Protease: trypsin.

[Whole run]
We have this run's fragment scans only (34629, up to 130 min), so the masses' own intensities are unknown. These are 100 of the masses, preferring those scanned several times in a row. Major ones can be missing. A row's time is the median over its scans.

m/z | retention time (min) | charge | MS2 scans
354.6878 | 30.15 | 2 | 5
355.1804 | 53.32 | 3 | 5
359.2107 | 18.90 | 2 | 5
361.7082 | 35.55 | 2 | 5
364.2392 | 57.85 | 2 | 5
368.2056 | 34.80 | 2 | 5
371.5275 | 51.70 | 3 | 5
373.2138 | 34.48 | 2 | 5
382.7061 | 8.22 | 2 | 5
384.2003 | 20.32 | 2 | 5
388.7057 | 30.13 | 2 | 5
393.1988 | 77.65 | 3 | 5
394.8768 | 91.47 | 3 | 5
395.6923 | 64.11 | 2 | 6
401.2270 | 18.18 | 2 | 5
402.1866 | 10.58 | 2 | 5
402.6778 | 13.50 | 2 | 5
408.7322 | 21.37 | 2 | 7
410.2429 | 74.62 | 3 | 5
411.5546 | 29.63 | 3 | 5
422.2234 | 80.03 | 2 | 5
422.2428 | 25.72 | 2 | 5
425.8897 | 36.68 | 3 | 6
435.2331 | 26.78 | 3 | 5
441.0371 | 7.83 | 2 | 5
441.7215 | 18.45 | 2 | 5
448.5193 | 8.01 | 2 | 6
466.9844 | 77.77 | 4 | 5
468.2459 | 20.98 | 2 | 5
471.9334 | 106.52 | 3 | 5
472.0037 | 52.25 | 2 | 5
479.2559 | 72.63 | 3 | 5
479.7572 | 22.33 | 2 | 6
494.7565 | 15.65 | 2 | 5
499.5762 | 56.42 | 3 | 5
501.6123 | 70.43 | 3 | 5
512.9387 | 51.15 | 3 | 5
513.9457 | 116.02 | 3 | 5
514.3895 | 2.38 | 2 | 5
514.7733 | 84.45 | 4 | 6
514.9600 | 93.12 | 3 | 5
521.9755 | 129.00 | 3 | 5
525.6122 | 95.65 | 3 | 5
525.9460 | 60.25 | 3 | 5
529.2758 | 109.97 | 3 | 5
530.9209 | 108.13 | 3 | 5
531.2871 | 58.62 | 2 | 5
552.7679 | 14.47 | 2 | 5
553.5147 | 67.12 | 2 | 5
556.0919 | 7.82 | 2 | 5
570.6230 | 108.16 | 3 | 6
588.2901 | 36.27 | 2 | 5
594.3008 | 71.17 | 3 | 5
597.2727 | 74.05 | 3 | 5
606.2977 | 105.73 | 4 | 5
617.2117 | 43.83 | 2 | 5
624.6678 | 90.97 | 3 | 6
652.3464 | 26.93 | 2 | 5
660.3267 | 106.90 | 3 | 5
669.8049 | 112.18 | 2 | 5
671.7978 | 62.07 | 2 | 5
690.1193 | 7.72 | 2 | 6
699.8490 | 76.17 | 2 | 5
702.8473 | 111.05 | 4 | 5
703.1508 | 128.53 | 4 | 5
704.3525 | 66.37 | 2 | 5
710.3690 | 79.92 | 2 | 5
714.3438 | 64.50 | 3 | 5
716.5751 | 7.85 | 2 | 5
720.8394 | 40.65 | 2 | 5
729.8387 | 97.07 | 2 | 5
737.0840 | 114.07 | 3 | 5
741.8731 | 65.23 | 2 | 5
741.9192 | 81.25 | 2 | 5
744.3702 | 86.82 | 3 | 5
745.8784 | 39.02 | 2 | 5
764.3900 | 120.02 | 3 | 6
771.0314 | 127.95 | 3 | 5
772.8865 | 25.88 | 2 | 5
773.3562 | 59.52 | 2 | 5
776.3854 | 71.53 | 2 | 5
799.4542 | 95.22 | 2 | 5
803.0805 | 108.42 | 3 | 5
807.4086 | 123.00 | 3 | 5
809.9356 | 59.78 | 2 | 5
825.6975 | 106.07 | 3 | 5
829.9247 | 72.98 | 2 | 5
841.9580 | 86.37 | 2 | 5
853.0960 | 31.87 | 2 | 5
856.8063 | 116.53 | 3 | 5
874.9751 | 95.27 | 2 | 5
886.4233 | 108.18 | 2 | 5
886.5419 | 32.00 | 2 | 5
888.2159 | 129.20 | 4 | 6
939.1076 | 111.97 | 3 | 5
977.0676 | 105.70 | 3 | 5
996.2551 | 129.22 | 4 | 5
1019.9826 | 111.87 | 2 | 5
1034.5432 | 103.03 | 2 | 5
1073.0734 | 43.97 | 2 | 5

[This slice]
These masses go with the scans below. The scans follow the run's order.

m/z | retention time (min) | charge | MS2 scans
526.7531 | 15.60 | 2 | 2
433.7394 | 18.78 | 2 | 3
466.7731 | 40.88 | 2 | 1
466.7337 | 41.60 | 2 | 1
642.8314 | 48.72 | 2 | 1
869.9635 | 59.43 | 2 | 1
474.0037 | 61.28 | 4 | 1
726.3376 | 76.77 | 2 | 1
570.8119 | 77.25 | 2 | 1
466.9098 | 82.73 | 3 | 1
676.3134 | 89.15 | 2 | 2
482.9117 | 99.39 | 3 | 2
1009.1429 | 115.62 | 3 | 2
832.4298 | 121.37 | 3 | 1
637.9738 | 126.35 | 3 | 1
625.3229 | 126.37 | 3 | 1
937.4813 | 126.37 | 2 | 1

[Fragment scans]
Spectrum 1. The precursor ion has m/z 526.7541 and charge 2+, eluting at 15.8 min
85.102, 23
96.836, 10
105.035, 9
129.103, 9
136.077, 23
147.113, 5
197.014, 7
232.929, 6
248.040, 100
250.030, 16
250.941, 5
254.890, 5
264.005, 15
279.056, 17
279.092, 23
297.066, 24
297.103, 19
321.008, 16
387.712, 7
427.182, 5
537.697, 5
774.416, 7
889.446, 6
Candidates, best first:
1) YDDTRGPTK: medium
Matched peaks:
  129.103 y1-H2O
  136.077 Y immonium
  147.113 y1
  387.712 y7 2+
  774.416 y7
  889.446 y8

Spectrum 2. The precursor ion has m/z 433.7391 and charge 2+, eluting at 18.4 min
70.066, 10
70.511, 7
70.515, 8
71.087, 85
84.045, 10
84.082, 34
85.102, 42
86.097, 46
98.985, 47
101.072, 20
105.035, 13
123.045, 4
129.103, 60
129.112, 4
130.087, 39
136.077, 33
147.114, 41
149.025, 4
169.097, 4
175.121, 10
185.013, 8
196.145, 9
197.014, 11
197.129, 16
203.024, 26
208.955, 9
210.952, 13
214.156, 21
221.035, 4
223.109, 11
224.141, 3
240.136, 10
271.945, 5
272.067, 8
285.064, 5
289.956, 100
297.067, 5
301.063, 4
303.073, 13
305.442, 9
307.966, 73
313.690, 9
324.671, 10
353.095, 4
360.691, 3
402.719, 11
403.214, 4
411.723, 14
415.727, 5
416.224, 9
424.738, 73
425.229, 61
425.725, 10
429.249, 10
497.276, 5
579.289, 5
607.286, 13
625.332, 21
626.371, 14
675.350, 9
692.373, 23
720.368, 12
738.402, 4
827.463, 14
Candidates, best first: none found

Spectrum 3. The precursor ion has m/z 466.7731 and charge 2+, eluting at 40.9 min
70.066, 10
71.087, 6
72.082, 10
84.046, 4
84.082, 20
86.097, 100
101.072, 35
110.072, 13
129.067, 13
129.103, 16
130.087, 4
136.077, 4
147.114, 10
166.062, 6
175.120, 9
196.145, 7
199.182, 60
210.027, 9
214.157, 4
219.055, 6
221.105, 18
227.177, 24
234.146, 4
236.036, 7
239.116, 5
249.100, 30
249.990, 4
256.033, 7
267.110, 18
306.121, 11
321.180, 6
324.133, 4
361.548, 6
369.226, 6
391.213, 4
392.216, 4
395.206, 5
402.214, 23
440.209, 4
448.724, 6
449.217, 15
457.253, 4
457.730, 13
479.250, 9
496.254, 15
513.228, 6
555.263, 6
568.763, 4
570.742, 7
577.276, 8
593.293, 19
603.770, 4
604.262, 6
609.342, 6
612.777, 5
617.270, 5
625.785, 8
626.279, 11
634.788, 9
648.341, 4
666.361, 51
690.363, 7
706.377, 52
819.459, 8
Candidates, best first:
1) LLLNSASSK: low
2) ILLNSASSK: low
Matched peaks for the leading candidate:
  84.082 K-NH3 immonium
  86.097 L/I immonium
  129.103 y1-H2O
  130.087 y1-NH3
  147.114 y1
  199.182 a2
  227.177 b2
  234.146 y2
  321.180 y3
  392.216 y4
  479.250 y5
  593.293 y6
  706.377 y7
  819.459 y8

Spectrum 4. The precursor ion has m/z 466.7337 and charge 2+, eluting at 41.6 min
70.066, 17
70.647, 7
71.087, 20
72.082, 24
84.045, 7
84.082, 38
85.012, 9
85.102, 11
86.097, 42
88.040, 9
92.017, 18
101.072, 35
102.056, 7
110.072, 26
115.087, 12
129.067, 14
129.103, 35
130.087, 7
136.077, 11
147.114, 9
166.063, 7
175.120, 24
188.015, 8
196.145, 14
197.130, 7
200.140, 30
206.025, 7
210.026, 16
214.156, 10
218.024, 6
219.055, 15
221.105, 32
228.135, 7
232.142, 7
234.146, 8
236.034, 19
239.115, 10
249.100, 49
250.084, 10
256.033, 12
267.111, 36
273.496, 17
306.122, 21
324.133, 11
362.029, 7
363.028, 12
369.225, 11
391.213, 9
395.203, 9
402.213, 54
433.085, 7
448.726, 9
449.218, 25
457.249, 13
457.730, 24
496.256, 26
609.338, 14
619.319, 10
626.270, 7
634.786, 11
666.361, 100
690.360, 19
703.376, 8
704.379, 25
Candidates, best first:
1) EHGLTYGR: high
Matched peaks:
  84.045 E-H2O immonium
  86.097 L/I immonium
  102.056 a1
  110.072 H immonium
  136.077 Y immonium
  175.120 y1
  232.142 y2
  239.115 a2
  249.100 b2-H2O
  267.111 b2
  306.122 b3-H2O
  324.133 b3
  395.203 y3
  402.213 y7 2+
  457.730 p-H2O 2+
  496.256 y4
  609.338 y5
  666.361 y6

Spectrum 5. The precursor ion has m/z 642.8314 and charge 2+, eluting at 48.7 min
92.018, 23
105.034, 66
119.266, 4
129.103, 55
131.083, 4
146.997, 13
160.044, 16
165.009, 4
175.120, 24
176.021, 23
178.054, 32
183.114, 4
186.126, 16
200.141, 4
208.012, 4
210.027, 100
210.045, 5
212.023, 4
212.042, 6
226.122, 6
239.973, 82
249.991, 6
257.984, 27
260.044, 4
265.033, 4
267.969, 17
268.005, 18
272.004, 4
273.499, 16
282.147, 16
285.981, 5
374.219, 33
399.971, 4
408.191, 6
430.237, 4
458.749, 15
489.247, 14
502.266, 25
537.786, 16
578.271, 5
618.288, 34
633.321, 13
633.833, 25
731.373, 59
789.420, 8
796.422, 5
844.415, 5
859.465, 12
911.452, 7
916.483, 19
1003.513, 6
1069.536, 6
Candidates, best first:
1) (-17.03)-QVASGKLEDQAR: high
Matched peaks:
  175.120 y1
  183.114 a2
  282.147 b3
  374.219 y3
  408.191 b5-H2O
  430.237 y7 2+
  458.749 y8 2+
  489.247 y4
  502.266 y9 2+
  537.786 y10 2+
  618.288 y5
  633.833 p-H2O 2+
  731.373 y6
  796.422 b8
  859.465 y7
  911.452 b9
  916.483 y8
  1003.513 y9

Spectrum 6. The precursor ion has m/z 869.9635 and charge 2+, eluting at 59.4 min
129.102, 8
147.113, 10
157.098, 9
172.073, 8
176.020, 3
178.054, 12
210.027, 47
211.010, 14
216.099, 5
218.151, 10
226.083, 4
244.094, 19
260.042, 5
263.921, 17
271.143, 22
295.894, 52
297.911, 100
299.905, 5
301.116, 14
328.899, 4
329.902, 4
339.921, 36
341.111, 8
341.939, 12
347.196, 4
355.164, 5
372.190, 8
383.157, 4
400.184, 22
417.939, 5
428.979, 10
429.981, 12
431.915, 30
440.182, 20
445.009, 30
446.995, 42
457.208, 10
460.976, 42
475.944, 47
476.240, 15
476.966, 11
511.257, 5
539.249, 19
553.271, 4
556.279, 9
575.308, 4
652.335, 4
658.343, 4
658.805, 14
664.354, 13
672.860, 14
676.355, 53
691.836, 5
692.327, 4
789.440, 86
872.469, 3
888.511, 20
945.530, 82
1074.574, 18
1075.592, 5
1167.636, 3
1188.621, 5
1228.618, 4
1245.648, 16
Candidates, best first: unknown

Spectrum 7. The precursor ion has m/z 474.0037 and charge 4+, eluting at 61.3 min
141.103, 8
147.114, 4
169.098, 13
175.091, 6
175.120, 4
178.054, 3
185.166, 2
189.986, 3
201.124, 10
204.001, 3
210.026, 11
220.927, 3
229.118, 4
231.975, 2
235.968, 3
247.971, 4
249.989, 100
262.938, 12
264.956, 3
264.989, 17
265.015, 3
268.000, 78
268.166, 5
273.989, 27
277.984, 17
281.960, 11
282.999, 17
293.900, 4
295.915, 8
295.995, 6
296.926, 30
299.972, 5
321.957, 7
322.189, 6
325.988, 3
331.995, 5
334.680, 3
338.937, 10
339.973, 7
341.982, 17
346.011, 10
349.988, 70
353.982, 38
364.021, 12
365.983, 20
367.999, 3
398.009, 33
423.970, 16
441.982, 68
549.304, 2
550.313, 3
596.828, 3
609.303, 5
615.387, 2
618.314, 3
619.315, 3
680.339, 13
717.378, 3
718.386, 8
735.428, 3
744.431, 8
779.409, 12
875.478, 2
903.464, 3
Candidates, best first: no peptide assigned

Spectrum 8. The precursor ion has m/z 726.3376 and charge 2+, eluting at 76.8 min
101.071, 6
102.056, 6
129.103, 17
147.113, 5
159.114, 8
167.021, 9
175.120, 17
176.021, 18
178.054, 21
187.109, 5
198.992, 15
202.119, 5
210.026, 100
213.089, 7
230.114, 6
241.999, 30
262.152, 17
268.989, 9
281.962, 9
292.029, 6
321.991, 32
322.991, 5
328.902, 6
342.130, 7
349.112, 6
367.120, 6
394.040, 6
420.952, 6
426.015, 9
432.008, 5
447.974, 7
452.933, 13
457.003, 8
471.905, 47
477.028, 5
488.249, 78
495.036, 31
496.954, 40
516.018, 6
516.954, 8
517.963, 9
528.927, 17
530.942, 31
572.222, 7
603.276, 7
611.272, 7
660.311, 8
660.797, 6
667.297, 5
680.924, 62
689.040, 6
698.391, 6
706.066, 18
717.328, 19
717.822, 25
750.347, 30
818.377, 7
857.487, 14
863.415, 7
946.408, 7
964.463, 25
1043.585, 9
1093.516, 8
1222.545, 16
Candidates, best first:
1) QTEETIFDPESR: high
Matched peaks:
  101.071 a1
  102.056 E immonium
  175.120 y1
  202.119 a2
  213.089 b2-NH3
  230.114 b2
  262.152 y2
  342.130 b3-NH3
  488.249 y4
  572.222 b5-NH3
  603.276 y5
  717.328 p-H2O 2+
  717.822 p-NH3 2+
  750.347 y6
  863.415 y7
  946.408 b8-H2O
  964.463 y8
  1093.516 y9
  1222.545 y10

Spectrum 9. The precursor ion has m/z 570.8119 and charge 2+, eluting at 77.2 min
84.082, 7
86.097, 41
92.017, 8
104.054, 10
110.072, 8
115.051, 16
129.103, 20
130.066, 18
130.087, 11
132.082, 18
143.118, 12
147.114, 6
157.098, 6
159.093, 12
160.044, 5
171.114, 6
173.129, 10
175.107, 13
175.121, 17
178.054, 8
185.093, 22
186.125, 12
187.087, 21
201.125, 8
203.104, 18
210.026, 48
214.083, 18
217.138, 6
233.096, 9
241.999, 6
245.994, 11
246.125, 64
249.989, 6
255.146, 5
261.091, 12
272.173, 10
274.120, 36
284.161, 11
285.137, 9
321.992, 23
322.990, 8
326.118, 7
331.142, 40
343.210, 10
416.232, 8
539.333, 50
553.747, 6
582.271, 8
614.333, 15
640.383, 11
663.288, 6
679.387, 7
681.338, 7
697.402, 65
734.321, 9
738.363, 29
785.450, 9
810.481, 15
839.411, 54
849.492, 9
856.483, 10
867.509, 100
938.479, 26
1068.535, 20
Candidates, best first:
1) SWGLGTPVAPR: high
Matched peaks:
  86.097 L/I immonium
  143.118 internal GL-CO
  159.093 W immonium
  171.114 internal GL
  175.121 y1
  246.125 a2
  255.146 y2-NH3
  272.173 y2
  274.120 b2
  331.142 b3
  343.210 y3
  539.333 y5
  640.383 y6
  679.387 y7-H2O
  681.338 b7-H2O
  697.402 y7
  810.481 y8
  849.492 y9-H2O
  867.509 y9

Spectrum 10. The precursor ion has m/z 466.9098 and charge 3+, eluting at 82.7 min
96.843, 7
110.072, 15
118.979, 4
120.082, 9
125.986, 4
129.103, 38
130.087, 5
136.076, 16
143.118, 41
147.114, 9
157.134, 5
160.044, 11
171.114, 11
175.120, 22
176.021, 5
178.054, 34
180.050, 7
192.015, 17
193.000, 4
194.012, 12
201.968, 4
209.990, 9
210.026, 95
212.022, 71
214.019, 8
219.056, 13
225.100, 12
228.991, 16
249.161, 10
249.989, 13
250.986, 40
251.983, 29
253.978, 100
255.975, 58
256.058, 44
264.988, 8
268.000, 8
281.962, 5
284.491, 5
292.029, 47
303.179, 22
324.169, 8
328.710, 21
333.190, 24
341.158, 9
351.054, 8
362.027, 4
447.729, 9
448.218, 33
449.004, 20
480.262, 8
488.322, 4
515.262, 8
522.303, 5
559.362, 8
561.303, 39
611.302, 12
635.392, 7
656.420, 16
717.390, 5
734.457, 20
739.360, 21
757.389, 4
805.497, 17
Candidates, best first:
1) SHVVGMAGVLDSAR: high
Matched peaks:
  110.072 H immonium
  175.120 y1
  225.100 b2
  324.169 b3
  333.190 y3
  448.218 y4
  480.262 b5
  561.303 y5
  611.302 b6
  717.390 y7
  739.360 b8

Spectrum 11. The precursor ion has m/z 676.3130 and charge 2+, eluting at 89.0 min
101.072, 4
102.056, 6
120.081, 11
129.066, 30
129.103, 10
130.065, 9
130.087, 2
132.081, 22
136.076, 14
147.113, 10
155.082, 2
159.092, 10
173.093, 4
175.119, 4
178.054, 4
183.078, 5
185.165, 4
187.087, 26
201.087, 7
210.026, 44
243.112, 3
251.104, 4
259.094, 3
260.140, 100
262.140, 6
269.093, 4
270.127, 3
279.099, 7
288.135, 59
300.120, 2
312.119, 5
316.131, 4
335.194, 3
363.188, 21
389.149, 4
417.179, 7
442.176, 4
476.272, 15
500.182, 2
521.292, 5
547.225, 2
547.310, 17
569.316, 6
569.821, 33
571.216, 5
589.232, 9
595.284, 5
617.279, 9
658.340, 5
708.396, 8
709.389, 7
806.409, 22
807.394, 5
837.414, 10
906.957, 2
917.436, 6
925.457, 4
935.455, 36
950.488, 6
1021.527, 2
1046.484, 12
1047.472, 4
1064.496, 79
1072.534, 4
Candidates, best first:
1) TWEEMQALTDK: high
Matched peaks:
  101.072 Q immonium
  102.056 E immonium
  129.103 y1-H2O
  130.087 y1-NH3
  147.113 y1
  159.092 W immonium
  259.094 internal EE
  260.140 a2
  262.140 y2
  270.127 b2-H2O
  288.135 b2
  316.131 internal WE
  363.188 y3
  389.149 internal EMQ
  417.179 b3
  476.272 y4
  547.310 y5
  617.279 y10-NH3 2+
  658.340 y6-NH3
  806.409 y7
  917.436 y8-H2O
  935.455 y8
  1046.484 y9-H2O
  1047.472 y9-NH3
  1064.496 y9

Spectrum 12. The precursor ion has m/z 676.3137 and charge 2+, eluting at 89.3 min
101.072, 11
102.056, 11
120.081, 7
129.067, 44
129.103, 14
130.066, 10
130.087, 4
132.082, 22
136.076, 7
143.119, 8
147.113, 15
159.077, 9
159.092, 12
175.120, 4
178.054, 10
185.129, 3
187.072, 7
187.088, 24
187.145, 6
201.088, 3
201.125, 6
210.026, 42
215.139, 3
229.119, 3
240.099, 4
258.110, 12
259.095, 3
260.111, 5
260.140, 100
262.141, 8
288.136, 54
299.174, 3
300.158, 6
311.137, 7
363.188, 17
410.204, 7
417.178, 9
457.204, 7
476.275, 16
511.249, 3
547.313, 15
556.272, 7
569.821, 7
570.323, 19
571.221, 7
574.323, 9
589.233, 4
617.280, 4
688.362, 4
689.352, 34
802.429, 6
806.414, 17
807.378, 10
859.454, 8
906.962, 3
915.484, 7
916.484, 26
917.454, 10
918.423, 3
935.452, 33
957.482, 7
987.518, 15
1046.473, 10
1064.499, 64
Same precursor as scan 11 and at about the same time. Shared peaks include that scan's y1, y2, y3, y4, y5, y7, y8 and y9.
Candidates, best first:
1) TWEEMQALTDK: high
Matched peaks:
  101.072 Q immonium
  102.056 E immonium
  129.103 y1-H2O
  130.087 y1-NH3
  147.113 y1
  159.092 W immonium
  185.129 internal AL
  187.145 internal LT-CO
  215.139 internal LT
  259.095 internal EE
  260.140 a2
  262.141 y2
  288.136 b2
  363.188 y3
  417.178 b3
  476.275 y4
  547.313 y5
  617.280 y10-NH3 2+
  806.414 y7
  917.454 y8-H2O
  918.423 y8-NH3
  935.452 y8
  1064.499 y9
Further peaks fit a co-eluting peptide: GAEQAVADINAAGGINGEQIK/3 at m/z 676.01, with b2 129.067, b3 258.110, b5 457.204, b6 556.272, y5 574.323, y6 688.362

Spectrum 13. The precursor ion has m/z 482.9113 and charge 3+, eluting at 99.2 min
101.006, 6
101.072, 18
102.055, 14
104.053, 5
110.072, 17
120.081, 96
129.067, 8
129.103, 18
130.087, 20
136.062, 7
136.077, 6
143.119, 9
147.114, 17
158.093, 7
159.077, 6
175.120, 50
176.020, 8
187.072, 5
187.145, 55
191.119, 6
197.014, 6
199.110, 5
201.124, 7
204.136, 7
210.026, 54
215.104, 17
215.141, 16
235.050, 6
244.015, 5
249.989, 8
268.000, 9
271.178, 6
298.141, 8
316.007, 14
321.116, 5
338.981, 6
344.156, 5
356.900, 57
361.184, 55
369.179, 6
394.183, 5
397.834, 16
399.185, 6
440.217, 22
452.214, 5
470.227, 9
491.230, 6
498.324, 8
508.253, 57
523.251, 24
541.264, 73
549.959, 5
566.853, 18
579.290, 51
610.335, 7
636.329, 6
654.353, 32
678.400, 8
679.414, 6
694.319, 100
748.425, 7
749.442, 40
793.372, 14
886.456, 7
Candidates, best first:
1) TPAEAAIVDAFGER: medium
2) TPAEAALVDAFGER: very low
Matched peaks for the leading candidate:
  102.055 E immonium
  120.081 F immonium
  158.093 y1-NH3
  159.077 internal DA-CO
  175.120 y1
  187.072 internal DA
  199.110 b2
  215.104 internal VD
  298.141 internal PAE
  344.156 y3-NH3
  361.184 y3
  369.179 internal PAEA
  399.185 b4
  440.217 internal PAEAA
  452.214 b5-H2O
  470.227 b5
  491.230 y4-NH3
  508.253 y4
  523.251 b6-H2O
  541.264 b6
  579.290 y5
  636.329 b7-H2O
  654.353 b7
  694.319 y6

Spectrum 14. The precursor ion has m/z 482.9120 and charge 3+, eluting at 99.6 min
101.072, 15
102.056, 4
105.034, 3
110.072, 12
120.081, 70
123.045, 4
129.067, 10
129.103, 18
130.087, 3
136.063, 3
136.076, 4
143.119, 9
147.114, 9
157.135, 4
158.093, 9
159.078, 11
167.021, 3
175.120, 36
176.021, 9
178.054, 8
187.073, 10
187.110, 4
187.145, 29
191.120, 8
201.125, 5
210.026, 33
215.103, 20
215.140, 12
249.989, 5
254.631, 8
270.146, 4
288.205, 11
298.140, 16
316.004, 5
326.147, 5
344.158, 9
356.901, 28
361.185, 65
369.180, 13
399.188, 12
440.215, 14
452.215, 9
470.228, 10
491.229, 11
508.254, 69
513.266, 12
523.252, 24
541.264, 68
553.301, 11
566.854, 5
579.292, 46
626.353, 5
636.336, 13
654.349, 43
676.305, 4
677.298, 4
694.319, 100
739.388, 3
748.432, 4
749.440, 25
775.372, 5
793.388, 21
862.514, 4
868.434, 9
Candidates, best first:
1) TPAEAAIVDAFGER: medium
2) TPAEAALVDAFGER: very low
Matched peaks for the leading candidate:
  102.056 E immonium
  120.081 F immonium
  158.093 y1-NH3
  159.078 internal DA-CO
  175.120 y1
  187.073 internal DA
  187.110 internal VD-CO
  215.103 internal VD
  254.631 y4 2+
  270.146 b3
  298.140 internal PAE
  344.158 y3-NH3
  361.185 y3
  369.180 internal PAEA
  399.188 b4
  440.215 internal PAEAA
  452.215 b5-H2O
  470.228 b5
  491.229 y4-NH3
  508.254 y4
  513.266 a6
  523.252 b6-H2O
  541.264 b6
  553.301 internal PAEAAI
  579.292 y5
  626.353 a7
  636.336 b7-H2O
  654.349 b7
  676.305 y6-H2O
  677.298 y6-NH3
  694.319 y6
  775.372 y7-H2O
  793.388 y7

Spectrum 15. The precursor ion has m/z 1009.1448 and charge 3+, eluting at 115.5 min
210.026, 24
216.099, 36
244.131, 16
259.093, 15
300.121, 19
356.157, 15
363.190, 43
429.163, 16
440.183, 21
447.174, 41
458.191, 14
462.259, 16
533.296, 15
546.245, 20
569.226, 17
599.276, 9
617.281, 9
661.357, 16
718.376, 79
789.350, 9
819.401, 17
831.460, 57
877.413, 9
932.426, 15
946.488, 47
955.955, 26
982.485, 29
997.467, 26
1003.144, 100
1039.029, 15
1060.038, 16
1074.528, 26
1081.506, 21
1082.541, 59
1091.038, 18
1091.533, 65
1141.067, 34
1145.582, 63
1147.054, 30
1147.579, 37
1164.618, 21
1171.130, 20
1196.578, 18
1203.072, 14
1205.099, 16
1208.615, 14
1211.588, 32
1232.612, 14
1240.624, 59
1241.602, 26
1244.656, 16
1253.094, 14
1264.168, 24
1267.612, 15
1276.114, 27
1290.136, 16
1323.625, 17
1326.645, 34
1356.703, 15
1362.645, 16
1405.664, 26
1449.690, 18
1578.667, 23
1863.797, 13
Candidates, best first:
1) QSSATEEESIFDRDWVAQDIGGAAVSEK: fairly high
Matched peaks:
  216.099 b2
  259.093 internal EE
  356.157 b4-H2O
  363.190 y3
  458.191 b5-NH3
  462.259 y4
  533.296 y5
  661.357 y7
  718.376 y8
  789.350 b14-H2O 2+
  831.460 y9
  946.488 y10
  982.485 y18 2+
  1003.144 p-H2O 3+
  1039.029 y19 2+
  1082.541 y20 2+
  1145.582 y12
  1147.054 y21 2+
  1203.072 y22-NH3 2+
  1211.588 y22 2+
  1244.656 y13
  1276.114 y23 2+
  1326.645 y24 2+
  1405.664 y26 2+
  1578.667 b14-NH3
  1863.797 b16-NH3

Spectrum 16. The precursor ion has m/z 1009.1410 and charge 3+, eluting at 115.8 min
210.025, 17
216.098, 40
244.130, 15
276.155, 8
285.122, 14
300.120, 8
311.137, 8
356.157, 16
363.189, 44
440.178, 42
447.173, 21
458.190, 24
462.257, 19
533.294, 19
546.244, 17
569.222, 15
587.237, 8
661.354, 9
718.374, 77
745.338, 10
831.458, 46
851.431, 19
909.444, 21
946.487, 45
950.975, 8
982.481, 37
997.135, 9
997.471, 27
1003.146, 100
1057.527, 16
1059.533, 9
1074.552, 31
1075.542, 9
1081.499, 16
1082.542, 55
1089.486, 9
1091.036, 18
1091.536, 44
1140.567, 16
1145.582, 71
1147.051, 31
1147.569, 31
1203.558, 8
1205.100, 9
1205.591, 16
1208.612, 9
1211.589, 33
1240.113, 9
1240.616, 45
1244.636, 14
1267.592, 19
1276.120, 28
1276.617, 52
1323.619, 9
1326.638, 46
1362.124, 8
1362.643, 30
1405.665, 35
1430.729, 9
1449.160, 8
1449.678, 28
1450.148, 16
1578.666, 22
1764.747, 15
Same precursor as scan 15 and at about the same time. The peaks in common include scan 15's y13, y18 2+, y20 2+, y21 2+, y22 2+, y23 2+, y24 2+ and y26 2+.
Candidates, best first:
1) QSSATEEESIFDRDWVAQDIGGAAVSEK: high
Matched peaks:
  216.098 b2
  276.155 y2
  285.122 b3-H2O
  356.157 b4-H2O
  363.189 y3
  458.190 b5-NH3
  462.257 y4
  533.294 y5
  587.237 b6-NH3
  661.354 y7
  718.374 y8
  831.458 y9
  851.431 y16 2+
  946.487 y10
  982.481 y18 2+
  1003.146 p-H2O 3+
  1057.527 y11-NH3
  1074.552 y11
  1082.542 y20 2+
  1145.582 y12
  1147.051 y21 2+
  1211.589 y22 2+
  1244.636 y13
  1267.592 y23-NH3 2+
  1276.120 y23 2+
  1276.617 y23 2+ iso1
  1323.619 b25-NH3 2+
  1326.638 y24 2+
  1405.665 y26 2+
  1430.729 y14
  1449.160 y27 2+
  1578.666 b14-NH3
  1764.747 b15-NH3

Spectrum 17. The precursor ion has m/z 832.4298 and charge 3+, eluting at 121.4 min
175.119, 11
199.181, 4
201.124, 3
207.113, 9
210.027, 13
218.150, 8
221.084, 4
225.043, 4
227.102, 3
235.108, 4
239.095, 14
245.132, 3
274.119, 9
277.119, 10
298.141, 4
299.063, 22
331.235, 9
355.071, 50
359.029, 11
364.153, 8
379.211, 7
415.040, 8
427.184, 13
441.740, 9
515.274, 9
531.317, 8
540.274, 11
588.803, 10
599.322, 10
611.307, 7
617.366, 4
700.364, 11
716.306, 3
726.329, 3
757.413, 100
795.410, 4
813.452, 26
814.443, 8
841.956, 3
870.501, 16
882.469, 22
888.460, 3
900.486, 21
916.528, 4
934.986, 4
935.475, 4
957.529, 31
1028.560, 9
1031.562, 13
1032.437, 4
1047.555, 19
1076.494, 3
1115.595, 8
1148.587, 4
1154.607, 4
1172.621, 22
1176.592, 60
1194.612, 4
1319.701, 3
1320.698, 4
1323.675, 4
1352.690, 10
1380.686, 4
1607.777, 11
Candidates, best first:
1) RVDLDTLSFEFGSASIPEAEIAK: high
Matched peaks:
  201.124 y2-NH3
  207.113 internal SF-CO
  218.150 y2
  227.102 internal PE
  235.108 internal SF
  277.119 internal FE
  298.141 internal PEA
  331.235 y3
  364.153 internal SFE
  379.211 y7 2+
  427.184 internal PEAE
  441.740 b8-H2O 2+
  515.274 b9-H2O 2+
  531.317 y5
  588.803 b10 2+
  599.322 b5
  611.307 internal PEAEIA
  700.364 b6
  757.413 y7
  813.452 b7
  870.501 y8
  882.469 b8-H2O
  900.486 b8
  957.529 y9
  1028.560 y10
  1047.555 b9
  1115.595 y11
  1154.607 y12-H2O
  1172.621 y12
  1176.592 b10
  1319.701 y13
  1320.698 y13 iso1
  1323.675 b11
  1380.686 b12
  1607.777 b15-H2O
Further peaks fit a co-eluting peptide: VAC(+57.02)QAADANMLSAYDWLNTAALK/3 at m/z 833.07, with y6 617.366, b7 716.306, y8 916.528, y9 1031.562, y12 1352.690

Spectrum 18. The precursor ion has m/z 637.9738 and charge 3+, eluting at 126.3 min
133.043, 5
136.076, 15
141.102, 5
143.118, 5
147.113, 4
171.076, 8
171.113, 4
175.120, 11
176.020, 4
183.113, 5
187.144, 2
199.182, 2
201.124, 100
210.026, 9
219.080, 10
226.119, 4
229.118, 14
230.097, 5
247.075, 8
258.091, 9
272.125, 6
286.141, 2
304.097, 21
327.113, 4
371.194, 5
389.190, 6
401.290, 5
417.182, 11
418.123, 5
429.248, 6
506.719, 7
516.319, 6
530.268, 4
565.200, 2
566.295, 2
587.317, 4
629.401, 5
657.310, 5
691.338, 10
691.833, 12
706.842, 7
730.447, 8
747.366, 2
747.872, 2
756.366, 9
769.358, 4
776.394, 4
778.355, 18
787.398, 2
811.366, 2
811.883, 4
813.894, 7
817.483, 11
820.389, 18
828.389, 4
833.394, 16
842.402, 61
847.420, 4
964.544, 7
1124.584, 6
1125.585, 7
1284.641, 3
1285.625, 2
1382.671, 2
Candidates, best first:
1) DMGIIPC(+57.02)C(+57.02)FSTLDLLR via the M+1 peak: fairly high
Matched peaks:
  133.043 C(cam) immonium
  175.120 y1
  219.080 a2
  247.075 b2
  304.097 b3
  389.190 a4
  401.290 y3
  417.182 b4
  418.123 internal PC(+57.02)C(+57.02)
  516.319 y4
  530.268 b5
  629.401 y5
  691.338 y11 2+
  691.833 y11 2+ iso1
  730.447 y6
  747.872 y12 2+
  817.483 y7
  964.544 y8
  1124.584 y9
  1125.585 y9 iso1

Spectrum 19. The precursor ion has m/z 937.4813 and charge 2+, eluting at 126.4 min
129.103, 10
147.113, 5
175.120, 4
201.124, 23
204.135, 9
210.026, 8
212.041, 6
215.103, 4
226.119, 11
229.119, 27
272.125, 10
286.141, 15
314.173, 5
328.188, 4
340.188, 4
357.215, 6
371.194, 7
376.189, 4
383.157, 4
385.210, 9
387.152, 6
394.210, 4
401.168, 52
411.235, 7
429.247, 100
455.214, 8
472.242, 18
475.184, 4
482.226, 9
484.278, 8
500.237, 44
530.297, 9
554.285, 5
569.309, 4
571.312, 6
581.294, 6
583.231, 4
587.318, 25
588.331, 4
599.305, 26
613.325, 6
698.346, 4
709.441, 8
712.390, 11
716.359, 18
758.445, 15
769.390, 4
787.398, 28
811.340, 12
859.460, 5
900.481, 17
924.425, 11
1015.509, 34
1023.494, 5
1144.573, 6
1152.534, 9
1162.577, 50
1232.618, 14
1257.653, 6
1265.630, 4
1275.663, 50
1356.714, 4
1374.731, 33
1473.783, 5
Candidates, best first:
1) DLGDVVLFDIAEGTPQGK: high
Matched peaks:
  129.103 y1-H2O
  147.113 y1
  201.124 a2
  204.135 y2
  215.103 internal DV
  226.119 internal PQ
  229.119 b2
  272.125 internal GDV
  286.141 b3
  314.173 internal DVV
  371.194 internal GDVV
  376.189 internal LFD
  383.157 b4-H2O
  385.210 internal LGDV
  401.168 b4
  411.235 y4-H2O
  429.247 y4
  472.242 a5
  482.226 b5-H2O
  500.237 b5
  530.297 y5
  569.309 y6-H2O
  571.312 a6
  581.294 b6-H2O
  587.318 y6
  599.305 b6
  698.346 y7-H2O
  712.390 b7
  716.359 y7
  769.390 y8-H2O
  787.398 y8
  859.460 b8
  900.481 y9
  1015.509 y10
  1144.573 y11-H2O
  1162.577 y11
  1257.653 y12-H2O
  1275.663 y12
  1356.714 y13-H2O
  1374.731 y13

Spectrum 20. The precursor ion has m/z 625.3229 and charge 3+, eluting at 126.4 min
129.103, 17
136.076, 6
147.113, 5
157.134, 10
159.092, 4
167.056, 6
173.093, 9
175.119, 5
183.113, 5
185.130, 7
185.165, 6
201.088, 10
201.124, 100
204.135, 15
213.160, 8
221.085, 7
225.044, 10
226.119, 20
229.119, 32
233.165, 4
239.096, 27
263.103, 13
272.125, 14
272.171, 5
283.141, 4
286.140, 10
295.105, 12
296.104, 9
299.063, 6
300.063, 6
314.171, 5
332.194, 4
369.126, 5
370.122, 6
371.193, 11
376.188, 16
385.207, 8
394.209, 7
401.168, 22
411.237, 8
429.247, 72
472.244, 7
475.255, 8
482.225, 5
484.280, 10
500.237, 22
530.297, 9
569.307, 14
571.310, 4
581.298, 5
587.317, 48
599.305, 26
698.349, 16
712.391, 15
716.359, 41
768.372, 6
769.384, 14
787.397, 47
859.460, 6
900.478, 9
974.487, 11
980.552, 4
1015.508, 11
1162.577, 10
Same neutral mass as scan 19, at another charge and at about the same time. Recurring here: that scan's y4, y5, y6, y7, y8, y9, y10 and y11.
Candidates, best first:
1) DLGDVVLFDIAEGTPQGK: high
Matched peaks:
  129.103 y1-H2O
  147.113 y1
  157.134 internal IA-CO
  173.093 internal AE-CO
  185.130 internal IA
  185.165 internal VL-CO
  201.088 internal AE
  201.124 a2
  204.135 y2
  213.160 internal VL
  226.119 internal PQ
  229.119 b2
  263.103 internal FD
  272.125 internal GDV
  283.141 internal PQG
  286.140 b3
  314.171 internal DVV
  332.194 y3
  371.193 internal GDVV
  376.188 internal LFD
  385.207 internal LGDV
  401.168 b4
  411.237 y4-H2O
  429.247 y4
  472.244 a5
  475.255 internal VLFD
  482.225 b5-H2O
  500.237 b5
  530.297 y5
  569.307 y6-H2O
  571.310 a6
  581.298 b6-H2O
  587.317 y6
  599.305 b6
  698.349 y7-H2O
  712.391 b7
  716.359 y7
  769.384 y8-H2O
  787.397 y8
  859.460 b8
  900.478 y9
  974.487 b9
  1015.508 y10
  1162.577 y11

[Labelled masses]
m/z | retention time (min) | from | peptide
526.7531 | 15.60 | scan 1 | YDDTRGPTK (uncertain)
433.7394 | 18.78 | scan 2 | unlabelled
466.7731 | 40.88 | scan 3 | LLLNSASSK (I or L uncertain)
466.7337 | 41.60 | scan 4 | EHGLTYGR
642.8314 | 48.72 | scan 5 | (-17.03)-QVASGKLEDQAR
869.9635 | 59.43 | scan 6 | unlabelled
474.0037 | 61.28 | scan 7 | unlabelled
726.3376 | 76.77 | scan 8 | QTEETIFDPESR
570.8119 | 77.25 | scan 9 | SWGLGTPVAPR
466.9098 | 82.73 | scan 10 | SHVVGMAGVLDSAR
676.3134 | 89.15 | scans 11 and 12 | TWEEMQALTDK
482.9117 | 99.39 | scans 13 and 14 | TPAEAAIVDAFGER (I or L uncertain)
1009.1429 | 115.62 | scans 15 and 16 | QSSATEEESIFDRDWVAQDIGGAAVSEK
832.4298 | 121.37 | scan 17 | RVDLDTLSFEFGSASIPEAEIAK
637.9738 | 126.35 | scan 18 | DMGIIPC(+57.02)C(+57.02)FSTLDLLR via the M+1 peak
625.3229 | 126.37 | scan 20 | DLGDVVLFDIAEGTPQGK
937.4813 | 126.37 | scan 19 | DLGDVVLFDIAEGTPQGK